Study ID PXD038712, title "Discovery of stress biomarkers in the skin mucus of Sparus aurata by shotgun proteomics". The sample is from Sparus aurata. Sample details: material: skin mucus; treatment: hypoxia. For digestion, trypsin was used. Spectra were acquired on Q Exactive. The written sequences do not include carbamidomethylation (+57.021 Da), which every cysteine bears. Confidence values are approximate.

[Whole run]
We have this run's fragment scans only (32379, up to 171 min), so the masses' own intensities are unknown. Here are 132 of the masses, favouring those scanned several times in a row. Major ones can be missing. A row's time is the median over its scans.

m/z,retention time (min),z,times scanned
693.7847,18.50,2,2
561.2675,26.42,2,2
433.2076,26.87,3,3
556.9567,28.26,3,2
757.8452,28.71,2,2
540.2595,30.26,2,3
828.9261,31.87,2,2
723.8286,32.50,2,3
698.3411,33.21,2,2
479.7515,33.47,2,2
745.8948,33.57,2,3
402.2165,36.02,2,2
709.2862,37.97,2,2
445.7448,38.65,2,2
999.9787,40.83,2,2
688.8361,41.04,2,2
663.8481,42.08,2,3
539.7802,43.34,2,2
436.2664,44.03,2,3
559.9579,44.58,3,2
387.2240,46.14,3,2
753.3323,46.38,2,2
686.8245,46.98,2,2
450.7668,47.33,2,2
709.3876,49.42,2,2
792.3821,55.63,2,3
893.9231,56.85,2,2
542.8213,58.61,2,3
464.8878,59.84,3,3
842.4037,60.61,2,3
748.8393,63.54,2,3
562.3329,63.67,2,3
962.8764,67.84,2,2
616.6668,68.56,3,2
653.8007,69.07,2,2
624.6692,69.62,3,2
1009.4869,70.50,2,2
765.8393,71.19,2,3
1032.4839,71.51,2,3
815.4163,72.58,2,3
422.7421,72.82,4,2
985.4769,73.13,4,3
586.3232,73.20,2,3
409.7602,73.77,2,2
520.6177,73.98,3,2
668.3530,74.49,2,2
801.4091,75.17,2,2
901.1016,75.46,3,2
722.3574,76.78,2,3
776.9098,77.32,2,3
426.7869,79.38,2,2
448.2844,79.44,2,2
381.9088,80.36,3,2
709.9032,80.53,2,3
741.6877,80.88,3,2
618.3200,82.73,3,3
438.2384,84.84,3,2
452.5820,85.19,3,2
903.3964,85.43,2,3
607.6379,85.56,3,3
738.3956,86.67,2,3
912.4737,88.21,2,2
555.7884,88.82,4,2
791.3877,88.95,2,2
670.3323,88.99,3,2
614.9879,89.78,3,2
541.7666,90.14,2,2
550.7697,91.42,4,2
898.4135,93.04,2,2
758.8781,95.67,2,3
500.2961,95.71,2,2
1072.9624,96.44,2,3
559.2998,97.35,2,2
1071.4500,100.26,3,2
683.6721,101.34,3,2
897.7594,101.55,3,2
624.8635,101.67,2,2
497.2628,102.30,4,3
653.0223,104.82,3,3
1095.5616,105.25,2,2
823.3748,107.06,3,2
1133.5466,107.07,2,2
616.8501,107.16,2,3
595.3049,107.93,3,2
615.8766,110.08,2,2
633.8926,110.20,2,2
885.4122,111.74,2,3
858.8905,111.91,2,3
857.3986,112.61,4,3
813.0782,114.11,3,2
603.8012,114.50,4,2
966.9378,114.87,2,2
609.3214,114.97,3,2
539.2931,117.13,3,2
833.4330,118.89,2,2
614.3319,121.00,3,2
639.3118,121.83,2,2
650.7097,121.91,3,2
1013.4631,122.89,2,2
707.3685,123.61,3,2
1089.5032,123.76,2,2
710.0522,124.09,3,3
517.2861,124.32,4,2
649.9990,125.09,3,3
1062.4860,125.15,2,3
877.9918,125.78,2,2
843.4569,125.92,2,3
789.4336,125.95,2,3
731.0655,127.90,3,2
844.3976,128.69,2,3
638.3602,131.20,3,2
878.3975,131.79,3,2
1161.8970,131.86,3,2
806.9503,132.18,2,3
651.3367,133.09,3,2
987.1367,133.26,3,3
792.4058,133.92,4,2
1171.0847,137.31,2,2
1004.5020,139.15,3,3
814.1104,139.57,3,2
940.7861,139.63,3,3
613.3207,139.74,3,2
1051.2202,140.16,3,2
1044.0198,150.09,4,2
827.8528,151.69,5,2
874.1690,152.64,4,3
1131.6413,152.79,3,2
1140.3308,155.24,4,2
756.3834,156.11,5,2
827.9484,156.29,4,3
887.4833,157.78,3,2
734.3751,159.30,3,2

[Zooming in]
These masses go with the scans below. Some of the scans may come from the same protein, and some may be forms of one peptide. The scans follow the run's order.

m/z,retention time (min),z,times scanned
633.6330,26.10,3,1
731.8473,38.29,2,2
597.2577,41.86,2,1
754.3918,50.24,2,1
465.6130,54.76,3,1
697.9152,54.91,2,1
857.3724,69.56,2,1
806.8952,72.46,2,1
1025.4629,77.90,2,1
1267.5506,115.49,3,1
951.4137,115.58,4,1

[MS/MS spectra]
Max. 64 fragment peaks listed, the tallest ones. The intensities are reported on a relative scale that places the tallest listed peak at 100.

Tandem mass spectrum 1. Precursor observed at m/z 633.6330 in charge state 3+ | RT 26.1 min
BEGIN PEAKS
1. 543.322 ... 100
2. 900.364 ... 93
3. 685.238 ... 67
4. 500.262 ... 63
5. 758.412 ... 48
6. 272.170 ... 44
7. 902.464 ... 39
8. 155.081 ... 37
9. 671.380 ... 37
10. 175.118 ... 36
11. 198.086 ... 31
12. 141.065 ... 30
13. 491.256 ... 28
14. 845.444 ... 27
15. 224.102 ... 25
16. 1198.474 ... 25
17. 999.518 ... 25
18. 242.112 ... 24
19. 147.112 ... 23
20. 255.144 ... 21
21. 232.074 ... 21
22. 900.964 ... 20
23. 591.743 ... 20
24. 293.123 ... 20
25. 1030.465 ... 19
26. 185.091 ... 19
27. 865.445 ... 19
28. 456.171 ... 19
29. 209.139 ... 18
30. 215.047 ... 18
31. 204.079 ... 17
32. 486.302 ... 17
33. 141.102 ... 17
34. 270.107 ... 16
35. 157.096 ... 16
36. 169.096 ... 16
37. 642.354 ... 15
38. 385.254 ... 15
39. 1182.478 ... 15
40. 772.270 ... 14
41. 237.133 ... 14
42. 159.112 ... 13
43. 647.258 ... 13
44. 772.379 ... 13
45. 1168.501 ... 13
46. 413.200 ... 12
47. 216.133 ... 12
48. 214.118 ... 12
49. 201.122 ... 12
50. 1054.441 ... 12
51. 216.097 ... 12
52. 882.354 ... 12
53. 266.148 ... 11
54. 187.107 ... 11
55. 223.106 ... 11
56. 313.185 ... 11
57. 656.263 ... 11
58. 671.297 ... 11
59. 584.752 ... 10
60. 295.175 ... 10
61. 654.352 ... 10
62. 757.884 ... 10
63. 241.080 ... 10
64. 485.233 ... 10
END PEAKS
Best match: KSPGDADGGDPGSSQGTLPR (0.99)
Source protein: Uncharacterized LOC115591284 (LOC115591284, A0A671UTC1)
Matched peaks:
175.118	y1
272.170	y2
385.254	y3
486.302	y4
543.322	y5
671.380	y6
758.412	y7
845.444	y8
902.464	y9
999.518	y10
500.262	y10(2+)
216.133	b2
313.185	b3
157.096	b3(2+)
485.233	b5
671.297	b7
900.364	b10
1054.441	b12
255.144	y2-NH3
654.352	y6-NH3
491.256	y10-H2O(2+)
295.175	b3-H2O
882.354	b10-H2O
155.081	internal PG
185.091	internal SP
198.086	internal SQ-H2O
216.097	internal SQ
224.102	internal SPG-H2O
242.112	internal SPG
270.107	internal PGD
456.171	internal PGDAD

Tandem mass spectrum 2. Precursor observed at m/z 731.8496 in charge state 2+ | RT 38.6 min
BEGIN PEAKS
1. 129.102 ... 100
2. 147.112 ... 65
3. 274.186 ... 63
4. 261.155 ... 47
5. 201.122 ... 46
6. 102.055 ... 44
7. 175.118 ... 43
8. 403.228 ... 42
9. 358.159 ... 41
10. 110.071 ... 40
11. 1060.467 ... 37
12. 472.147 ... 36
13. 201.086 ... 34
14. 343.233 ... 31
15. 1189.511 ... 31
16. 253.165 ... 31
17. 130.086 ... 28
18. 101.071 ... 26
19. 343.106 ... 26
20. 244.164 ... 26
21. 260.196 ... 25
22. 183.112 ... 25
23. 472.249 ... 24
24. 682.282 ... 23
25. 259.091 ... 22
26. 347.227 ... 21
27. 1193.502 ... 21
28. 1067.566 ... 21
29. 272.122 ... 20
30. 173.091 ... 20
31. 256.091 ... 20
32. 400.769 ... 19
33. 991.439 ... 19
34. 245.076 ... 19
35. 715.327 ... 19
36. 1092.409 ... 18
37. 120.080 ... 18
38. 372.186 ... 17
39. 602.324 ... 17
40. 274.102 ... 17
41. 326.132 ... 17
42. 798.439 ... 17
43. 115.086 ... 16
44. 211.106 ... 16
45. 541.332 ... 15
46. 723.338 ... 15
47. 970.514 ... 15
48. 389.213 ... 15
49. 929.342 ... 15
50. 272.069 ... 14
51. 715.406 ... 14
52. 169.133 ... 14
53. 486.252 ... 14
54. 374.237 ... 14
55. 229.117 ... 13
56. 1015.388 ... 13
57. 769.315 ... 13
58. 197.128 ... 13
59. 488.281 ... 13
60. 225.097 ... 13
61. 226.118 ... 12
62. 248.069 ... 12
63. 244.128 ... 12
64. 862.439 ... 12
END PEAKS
Best match: IRSDNEVMDEVR (0.90)
Source protein: Uncharacterized LOC115591284 (LOC115591284, A0A671UTC1)
Matched peaks:
175.118	y1
274.186	y2
403.228	y3
991.439	y8
1193.502	y10
472.249	b4
715.327	b6
1060.467	b9
1189.511	b10
253.165	b2-NH3
723.338	p-NH3(2+)
102.055	imm. E
Probable second peptide in the scan: EVDEQM(+15.99)LNVQNK [z=2] - y1 147.112, b2 229.117, y2 261.155, y3 389.213, y4 488.281, y5 602.324, y6 715.406, y7 862.439

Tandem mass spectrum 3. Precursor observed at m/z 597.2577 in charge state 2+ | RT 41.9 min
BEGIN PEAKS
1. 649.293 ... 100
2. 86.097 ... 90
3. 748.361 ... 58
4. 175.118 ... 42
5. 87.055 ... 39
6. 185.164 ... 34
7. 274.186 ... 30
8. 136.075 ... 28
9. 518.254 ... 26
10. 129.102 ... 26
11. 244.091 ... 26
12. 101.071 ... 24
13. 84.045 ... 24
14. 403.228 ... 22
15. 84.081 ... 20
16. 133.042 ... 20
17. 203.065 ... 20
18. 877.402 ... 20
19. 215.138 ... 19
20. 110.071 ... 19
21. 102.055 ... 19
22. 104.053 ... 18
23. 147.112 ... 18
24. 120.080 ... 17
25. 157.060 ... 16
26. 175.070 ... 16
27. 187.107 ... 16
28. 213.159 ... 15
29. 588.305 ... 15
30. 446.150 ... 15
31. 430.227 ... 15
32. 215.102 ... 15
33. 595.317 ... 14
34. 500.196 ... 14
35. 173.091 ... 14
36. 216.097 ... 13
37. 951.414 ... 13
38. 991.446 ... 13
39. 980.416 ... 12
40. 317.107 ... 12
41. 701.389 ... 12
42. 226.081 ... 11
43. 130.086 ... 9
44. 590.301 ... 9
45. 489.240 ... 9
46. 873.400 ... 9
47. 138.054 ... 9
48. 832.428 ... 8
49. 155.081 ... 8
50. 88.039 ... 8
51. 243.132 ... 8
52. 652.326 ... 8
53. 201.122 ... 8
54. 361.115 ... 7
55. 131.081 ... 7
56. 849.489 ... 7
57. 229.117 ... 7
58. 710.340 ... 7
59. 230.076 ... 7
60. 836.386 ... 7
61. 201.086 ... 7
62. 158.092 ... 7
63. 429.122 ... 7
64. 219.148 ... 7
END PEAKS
Relative to scan 2, this peptide measures about 269.18 Da lighter. The peaks in common include that scan's y1, y2, y3 and y8. Shifted by that mass: scan 2's b4 to 203.065 (b2 here), b6 to 446.150 (b4 here).
Best match: SDNEVMDEVR (0.99)
Source protein: Uncharacterized LOC115591284 (LOC115591284, A0A671UTC1)
Matched peaks:
175.118	y1
274.186	y2
403.228	y3
518.254	y4
649.293	y5
748.361	y6
877.402	y7
991.446	y8
203.065	b2
317.107	b3
446.150	b4
158.092	y1-NH3
429.122	b4-NH3
175.070	a2
84.045	imm. E-H2O
87.055	imm. N
88.039	imm. D
102.055	imm. E
104.053	imm. M
Probable second peptide in the scan: AECMLVQADR [z=2] - b2 201.086, b3 361.115, y4 489.240, y5 588.305, y6 701.389, y7 832.428

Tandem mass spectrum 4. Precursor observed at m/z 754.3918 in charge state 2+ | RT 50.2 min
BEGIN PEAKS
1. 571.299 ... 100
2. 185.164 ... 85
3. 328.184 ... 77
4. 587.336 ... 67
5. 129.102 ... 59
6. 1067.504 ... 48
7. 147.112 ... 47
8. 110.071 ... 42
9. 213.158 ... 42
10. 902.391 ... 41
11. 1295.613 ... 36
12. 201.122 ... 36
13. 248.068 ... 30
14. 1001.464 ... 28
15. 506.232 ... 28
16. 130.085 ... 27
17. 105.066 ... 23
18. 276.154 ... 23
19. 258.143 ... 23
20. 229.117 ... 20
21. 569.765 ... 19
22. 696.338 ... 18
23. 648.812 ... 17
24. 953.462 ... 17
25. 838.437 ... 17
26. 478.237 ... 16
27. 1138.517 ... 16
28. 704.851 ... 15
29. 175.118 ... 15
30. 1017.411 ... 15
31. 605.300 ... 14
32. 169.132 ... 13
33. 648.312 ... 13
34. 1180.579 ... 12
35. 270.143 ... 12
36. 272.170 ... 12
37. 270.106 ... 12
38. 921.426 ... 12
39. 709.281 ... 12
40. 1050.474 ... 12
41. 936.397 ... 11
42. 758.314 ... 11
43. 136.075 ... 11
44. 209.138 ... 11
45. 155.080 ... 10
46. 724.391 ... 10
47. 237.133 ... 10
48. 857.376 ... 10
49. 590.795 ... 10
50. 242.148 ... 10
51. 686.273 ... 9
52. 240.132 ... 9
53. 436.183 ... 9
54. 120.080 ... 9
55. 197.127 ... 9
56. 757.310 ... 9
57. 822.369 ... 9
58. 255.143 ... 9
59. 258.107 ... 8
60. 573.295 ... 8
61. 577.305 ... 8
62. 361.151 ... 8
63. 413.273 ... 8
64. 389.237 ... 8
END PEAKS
Best match: VLDINDNHPTLEK (0.99)
Source protein: Uncharacterized LOC115591284 (LOC115591284, A0A671UTC1)
Matched peaks:
147.112	y1
276.154	y2
389.237	y3
587.336	y5
724.391	y6
838.437	y7
953.462	y8
1067.504	y9
1180.579	y10
590.795	y10(2+)
1295.613	y11
648.312	y11(2+)
704.851	y12(2+)
213.158	b2
328.184	b3
129.102	y1-H2O
130.085	y1-NH3
258.143	y2-H2O
1050.474	y9-NH3
696.338	y12-NH3(2+)
1001.464	b9-NH3
185.164	a2
201.122	internal LD-CO
229.117	internal LD
110.071	imm. H
648.812	y11(2+) isotope
Probable second peptide in the scan: SCLQCVASYCEK [z=2] - b2 248.068, b3 361.151, y3 436.183, y5 686.273, y6 757.310

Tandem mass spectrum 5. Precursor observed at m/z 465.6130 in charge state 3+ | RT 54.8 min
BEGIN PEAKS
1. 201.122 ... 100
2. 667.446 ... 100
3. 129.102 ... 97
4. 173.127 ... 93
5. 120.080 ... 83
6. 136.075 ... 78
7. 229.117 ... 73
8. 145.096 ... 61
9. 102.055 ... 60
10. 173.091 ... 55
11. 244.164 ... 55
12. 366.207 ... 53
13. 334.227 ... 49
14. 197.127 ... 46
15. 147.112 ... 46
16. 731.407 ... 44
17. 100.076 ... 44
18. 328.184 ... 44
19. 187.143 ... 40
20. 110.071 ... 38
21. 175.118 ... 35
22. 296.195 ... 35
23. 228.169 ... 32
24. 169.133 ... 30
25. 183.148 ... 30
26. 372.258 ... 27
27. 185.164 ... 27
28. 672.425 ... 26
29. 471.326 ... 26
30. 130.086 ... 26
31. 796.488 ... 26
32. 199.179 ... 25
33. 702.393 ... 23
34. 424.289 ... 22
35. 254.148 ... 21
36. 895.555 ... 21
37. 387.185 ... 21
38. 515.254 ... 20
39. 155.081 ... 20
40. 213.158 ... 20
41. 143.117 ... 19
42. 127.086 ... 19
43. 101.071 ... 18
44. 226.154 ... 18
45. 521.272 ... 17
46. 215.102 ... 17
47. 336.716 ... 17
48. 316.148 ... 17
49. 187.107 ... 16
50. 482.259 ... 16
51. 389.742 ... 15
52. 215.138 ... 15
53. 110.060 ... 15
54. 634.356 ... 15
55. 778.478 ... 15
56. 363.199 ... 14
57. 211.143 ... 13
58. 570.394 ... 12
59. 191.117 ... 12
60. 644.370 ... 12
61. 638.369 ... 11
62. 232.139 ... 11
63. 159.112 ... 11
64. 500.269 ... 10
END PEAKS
Best match: ATVDIVEPVVKPK (0.99)
Source protein: Uncharacterized LOC115591284 (LOC115591284, A0A671UTC1)
Matched peaks:
147.112	y1
244.164	y2
372.258	y3
471.326	y4
570.394	y5
667.446	y6
334.227	y6(2+)
796.488	y7
895.555	y8
173.091	b2
387.185	b4
500.269	b5
129.102	y1-H2O
130.086	y1-NH3
226.154	y2-H2O
778.478	y7-H2O
389.742	y7-H2O(2+)
155.081	b2-H2O
254.148	b3-H2O
482.259	b5-H2O
145.096	a2
296.195	internal PVV
316.148	internal TVD
328.184	internal VDI
424.289	internal PVVK
102.055	imm. E

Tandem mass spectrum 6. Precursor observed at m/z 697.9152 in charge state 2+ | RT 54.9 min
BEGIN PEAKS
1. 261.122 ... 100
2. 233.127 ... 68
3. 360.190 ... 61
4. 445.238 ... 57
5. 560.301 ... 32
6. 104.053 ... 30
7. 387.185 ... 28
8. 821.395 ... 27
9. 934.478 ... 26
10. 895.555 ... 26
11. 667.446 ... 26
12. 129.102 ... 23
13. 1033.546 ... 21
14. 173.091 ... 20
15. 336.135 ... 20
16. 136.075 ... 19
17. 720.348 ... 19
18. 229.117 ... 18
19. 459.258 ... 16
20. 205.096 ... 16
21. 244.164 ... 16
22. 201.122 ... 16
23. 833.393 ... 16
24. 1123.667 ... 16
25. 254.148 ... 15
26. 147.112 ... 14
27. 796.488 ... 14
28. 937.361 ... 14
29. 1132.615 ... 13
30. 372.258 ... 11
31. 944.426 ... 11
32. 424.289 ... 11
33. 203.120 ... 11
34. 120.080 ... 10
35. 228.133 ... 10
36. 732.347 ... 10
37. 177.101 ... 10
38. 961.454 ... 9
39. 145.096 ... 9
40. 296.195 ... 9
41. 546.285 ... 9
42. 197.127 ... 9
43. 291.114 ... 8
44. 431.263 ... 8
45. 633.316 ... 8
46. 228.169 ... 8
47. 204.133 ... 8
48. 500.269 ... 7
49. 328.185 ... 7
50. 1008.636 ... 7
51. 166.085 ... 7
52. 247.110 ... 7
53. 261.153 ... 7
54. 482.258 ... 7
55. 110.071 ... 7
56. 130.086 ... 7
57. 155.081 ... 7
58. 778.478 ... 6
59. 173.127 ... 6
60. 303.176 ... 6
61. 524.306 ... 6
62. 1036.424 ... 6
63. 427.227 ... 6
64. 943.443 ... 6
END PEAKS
The same neutral mass as scan 5, at another charge and at about the same time. Recurring here: that scan's b4, b5, y1, y2, y3, y6, y7 and y8.
Best match: ATVDIVEPVVKPK (0.99)
Source protein: Uncharacterized LOC115591284 (LOC115591284, A0A671UTC1)
Matched peaks:
147.112	y1
244.164	y2
372.258	y3
667.446	y6
796.488	y7
895.555	y8
1008.636	y9
1123.667	y10
173.091	b2
387.185	b4
500.269	b5
129.102	y1-H2O
130.086	y1-NH3
778.478	y7-H2O
155.081	b2-H2O
254.148	b3-H2O
482.258	b5-H2O
145.096	a2
296.195	internal PVV
328.185	internal VDI
424.289	internal PVVK
Probable second peptide in the scan: GFMVQTGDPTGTGK [z=2] - y2 204.133, b2 205.096, b3 336.135, y6 560.301, y8 732.347, y9 833.393, y10 961.454

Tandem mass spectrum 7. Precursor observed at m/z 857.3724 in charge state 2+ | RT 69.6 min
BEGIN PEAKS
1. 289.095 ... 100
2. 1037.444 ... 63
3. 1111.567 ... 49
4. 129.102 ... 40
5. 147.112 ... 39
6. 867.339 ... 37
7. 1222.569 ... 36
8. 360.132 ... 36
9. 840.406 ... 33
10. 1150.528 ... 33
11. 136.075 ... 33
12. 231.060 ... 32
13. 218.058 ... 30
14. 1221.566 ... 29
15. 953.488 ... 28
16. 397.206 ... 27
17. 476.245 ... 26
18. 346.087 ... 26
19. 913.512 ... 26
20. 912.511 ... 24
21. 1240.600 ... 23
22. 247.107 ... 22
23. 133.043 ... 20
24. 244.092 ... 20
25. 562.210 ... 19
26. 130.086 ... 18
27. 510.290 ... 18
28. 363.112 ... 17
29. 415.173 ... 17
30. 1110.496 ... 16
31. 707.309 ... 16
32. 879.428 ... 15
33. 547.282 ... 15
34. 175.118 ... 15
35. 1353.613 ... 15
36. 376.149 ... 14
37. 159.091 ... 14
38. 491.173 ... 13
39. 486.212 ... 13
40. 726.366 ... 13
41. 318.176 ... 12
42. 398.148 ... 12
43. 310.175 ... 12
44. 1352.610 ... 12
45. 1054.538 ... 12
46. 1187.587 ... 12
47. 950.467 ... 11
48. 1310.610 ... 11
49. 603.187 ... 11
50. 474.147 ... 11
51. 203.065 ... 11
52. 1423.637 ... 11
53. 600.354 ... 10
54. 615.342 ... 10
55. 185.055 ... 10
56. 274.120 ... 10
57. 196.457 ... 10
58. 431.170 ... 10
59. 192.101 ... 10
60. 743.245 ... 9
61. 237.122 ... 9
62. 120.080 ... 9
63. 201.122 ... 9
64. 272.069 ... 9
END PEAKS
Best match: DDDQEGTINSELSYK (0.99)
Source protein: Uncharacterized LOC115591284 (LOC115591284, A0A671UTC1)
Matched peaks:
147.112	y1
310.175	y2
397.206	y3
510.290	y4
726.366	y6
840.406	y7
953.488	y8
1054.538	y9
1111.567	y10
1240.600	y11
231.060	b2
346.087	b3
474.147	b4
603.187	b5
129.102	y1-H2O
130.086	y1-NH3
547.282	y10-H2O(2+)
743.245	b7-H2O
203.065	a2
136.075	imm. Y

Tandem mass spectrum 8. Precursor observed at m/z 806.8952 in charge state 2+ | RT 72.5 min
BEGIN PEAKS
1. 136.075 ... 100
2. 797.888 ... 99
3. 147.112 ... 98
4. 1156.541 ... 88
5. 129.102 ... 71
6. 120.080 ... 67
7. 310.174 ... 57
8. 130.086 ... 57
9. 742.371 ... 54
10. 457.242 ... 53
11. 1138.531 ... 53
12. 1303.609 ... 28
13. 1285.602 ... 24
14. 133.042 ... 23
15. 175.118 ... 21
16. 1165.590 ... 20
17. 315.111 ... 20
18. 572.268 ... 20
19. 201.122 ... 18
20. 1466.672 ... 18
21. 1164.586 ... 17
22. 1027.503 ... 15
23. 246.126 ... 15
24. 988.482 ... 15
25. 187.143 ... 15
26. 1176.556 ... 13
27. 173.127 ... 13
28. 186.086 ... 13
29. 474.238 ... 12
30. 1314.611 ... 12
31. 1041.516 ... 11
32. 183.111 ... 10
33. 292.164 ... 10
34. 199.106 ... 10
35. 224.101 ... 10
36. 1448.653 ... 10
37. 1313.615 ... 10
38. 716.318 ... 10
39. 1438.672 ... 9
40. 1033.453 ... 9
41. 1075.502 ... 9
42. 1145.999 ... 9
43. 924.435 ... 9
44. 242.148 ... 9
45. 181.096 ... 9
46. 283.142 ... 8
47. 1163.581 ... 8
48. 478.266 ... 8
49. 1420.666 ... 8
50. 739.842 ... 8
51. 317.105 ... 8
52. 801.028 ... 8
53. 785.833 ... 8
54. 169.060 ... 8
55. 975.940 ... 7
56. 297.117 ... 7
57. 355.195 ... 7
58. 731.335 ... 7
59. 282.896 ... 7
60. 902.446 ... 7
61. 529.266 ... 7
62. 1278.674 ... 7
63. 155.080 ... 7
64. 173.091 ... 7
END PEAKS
Best match: EPTLDRETVDFYK (0.99)
Source protein: Uncharacterized LOC115591284 (LOC115591284, A0A671UTC1)
Matched peaks:
147.112	y1
310.174	y2
457.242	y3
572.268	y4
529.266	y8(2+)
742.371	y12(2+)
1041.516	b9
1156.541	b10
1303.609	b11
1466.672	b12
129.102	y1-H2O
130.086	y1-NH3
292.164	y2-H2O
924.435	b8-H2O
1138.531	b10-H2O
1285.602	b11-H2O
1448.653	b12-H2O
199.106	a2
1438.672	a12
797.888	p-H2O(2+)
173.127	internal TV-CO
183.111	internal TV-H2O
201.122	internal TV
120.080	imm. F
136.075	imm. Y

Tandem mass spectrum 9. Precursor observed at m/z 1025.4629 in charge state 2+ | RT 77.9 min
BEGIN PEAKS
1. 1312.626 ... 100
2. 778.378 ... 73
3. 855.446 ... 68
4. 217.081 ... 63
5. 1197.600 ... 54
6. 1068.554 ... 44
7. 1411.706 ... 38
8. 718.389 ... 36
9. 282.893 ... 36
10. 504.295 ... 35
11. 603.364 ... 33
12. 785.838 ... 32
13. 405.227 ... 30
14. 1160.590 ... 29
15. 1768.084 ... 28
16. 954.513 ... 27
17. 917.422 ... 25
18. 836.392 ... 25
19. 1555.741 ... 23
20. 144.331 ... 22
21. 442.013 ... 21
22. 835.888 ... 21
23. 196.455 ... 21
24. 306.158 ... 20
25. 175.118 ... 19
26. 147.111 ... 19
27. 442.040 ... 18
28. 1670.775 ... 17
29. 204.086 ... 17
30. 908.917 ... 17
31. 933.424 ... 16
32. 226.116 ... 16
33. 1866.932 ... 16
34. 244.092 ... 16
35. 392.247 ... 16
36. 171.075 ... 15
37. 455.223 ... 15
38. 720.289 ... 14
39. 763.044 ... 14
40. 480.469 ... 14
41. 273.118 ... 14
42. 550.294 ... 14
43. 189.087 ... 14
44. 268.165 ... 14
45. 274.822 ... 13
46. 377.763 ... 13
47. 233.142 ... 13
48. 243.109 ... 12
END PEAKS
Best match: SEYDGSVDENVHDVVVMR (0.99)
Source protein: Uncharacterized LOC115591284 (LOC115591284, A0A671UTC1)
Matched peaks:
175.118	y1
306.158	y2
405.227	y3
504.295	y4
603.364	y5
718.389	y6
855.446	y7
954.513	y8
1068.554	y9
1197.600	y10
1312.626	y11
1411.706	y12
1555.741	y14
778.378	y14(2+)
1670.775	y15
835.888	y15(2+)
917.422	y16(2+)
217.081	b2
908.917	y16-NH3(2+)
720.289	b7-H2O
189.087	a2
244.092	internal EN
836.392	y15(2+) isotope

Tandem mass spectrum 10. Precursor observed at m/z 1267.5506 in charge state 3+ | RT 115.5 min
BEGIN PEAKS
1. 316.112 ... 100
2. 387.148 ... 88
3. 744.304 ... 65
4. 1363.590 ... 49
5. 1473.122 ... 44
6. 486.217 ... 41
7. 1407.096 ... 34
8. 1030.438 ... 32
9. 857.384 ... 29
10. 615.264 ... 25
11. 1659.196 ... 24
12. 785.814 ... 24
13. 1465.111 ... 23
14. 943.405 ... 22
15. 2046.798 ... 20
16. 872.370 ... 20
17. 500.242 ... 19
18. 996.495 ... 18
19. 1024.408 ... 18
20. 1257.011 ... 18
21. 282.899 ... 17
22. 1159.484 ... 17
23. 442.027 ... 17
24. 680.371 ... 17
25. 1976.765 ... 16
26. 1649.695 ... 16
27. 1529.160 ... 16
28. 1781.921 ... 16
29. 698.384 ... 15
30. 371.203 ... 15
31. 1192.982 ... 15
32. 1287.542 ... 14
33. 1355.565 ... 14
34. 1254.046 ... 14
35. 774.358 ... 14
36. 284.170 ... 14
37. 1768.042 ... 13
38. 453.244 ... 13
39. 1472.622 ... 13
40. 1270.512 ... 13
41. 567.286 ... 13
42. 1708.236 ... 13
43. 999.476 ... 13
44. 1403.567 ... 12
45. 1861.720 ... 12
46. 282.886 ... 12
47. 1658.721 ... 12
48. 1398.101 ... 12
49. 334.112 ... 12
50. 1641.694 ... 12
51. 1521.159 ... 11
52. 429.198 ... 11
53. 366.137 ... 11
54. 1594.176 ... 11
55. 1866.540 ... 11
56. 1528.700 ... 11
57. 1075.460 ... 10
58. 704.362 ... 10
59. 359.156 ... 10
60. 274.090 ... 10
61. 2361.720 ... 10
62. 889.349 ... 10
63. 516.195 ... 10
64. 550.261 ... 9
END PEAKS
Best match: DEAAVEEIMSPVQQNIANSEDQDQESAQEDESHK (0.99)
Source protein: Uncharacterized LOC115591284 (LOC115591284, A0A671UTC1)
Matched peaks:
284.170	y2
371.203	y3
500.242	y4
872.370	y7
943.405	y8
1030.438	y9
1159.484	y10
1287.542	y11
1861.720	y16
2046.798	y18
1363.590	y24(2+)
1407.096	y25(2+)
1472.622	y26(2+)
1529.160	y27(2+)
316.112	b3
387.148	b4
486.217	b5
615.264	b6
744.304	b7
857.384	b8
1075.460	b10
1270.512	y11-NH3
1192.982	y21-NH3(2+)
1257.011	y22-NH3(2+)
1398.101	y25-H2O(2+)
1649.695	y29-NH3(2+)
359.156	a4
429.198	internal AVEE
453.244	internal PVQQ
567.286	internal PVQQN
680.371	internal PVQQNI

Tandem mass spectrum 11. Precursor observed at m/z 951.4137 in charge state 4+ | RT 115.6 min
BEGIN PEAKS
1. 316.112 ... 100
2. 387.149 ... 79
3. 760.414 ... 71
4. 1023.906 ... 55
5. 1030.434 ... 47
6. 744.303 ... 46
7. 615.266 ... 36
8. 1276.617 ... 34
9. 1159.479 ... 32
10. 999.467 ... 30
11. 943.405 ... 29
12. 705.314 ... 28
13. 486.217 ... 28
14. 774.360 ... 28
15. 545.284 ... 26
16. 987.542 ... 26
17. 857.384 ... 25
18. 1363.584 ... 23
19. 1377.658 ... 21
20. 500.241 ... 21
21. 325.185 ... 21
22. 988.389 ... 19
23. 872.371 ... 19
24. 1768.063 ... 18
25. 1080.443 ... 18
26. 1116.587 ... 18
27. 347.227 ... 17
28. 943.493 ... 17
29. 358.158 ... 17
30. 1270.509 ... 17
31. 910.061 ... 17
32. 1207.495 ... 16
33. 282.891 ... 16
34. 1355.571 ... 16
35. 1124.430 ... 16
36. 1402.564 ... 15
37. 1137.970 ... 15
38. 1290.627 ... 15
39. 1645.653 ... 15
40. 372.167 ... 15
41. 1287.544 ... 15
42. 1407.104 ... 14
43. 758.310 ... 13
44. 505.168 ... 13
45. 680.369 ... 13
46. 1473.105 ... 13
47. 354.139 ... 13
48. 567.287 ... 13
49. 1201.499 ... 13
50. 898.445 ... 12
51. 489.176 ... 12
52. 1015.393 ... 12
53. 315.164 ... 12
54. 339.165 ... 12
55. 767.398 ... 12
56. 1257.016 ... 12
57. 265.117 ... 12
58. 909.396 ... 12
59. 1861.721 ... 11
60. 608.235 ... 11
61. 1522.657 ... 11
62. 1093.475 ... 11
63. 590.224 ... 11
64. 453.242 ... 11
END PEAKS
Best match: DEAAVEEIMSPVQQNIANSEDQDQESAQEDESHK via the M+2 peak (0.98)
Source protein: Uncharacterized LOC115591284 (LOC115591284, A0A671UTC1)
Matched peaks:
500.241	y4
872.371	y7
943.405	y8
1030.434	y9
1159.479	y10
1287.544	y11
1402.564	y12
1645.653	y14
1861.721	y16
988.389	y17(2+)
1023.906	y18(2+)
1080.443	y19(2+)
1201.499	y21(2+)
1363.584	y24(2+)
909.396	y24(3+)
1407.104	y25(2+)
316.112	b3
387.149	b4
486.217	b5
615.266	b6
744.303	b7
857.384	b8
1270.509	y11-NH3
1015.393	y18-NH3(2+)
1257.016	y22-NH3(2+)
325.185	internal PVQ
354.139	internal ESH
358.158	internal VEE
453.242	internal PVQQ
567.287	internal PVQQN
680.369	internal PVQQNI

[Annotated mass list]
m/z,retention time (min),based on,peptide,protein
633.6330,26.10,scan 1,KSPGDADGGDPGSSQGTLPR,Uncharacterized LOC115591284 (A0A671UTC1)
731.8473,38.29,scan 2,IRSDNEVMDEVR,Uncharacterized LOC115591284 (A0A671UTC1)
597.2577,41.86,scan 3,SDNEVMDEVR,Uncharacterized LOC115591284 (A0A671UTC1)
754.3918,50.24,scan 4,VLDINDNHPTLEK,Uncharacterized LOC115591284 (A0A671UTC1)
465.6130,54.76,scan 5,ATVDIVEPVVKPK,Uncharacterized LOC115591284 (A0A671UTC1)
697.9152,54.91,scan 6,ATVDIVEPVVKPK,Uncharacterized LOC115591284 (A0A671UTC1)
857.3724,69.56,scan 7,DDDQEGTINSELSYK,Uncharacterized LOC115591284 (A0A671UTC1)
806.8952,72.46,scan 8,EPTLDRETVDFYK,Uncharacterized LOC115591284 (A0A671UTC1)
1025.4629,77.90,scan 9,SEYDGSVDENVHDVVVMR,Uncharacterized LOC115591284 (A0A671UTC1)
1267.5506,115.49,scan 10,DEAAVEEIMSPVQQNIANSEDQDQESAQEDESHK,Uncharacterized LOC115591284 (A0A671UTC1)
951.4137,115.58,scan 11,DEAAVEEIMSPVQQNIANSEDQDQESAQEDESHK via the M+2 peak,Uncharacterized LOC115591284 (A0A671UTC1)

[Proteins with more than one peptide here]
- Scans 1, 2, 3, 4, 5, 6, 7, 8, 9, 10 and 11: 9 peptides of Uncharacterized LOC115591284 (LOC115591284, A0A671UTC1). These scans cover residues 62-73, 170-184, 210-222, 247-277, 980-992, 1303-1322 and 1968-2001 of its 2029 residues.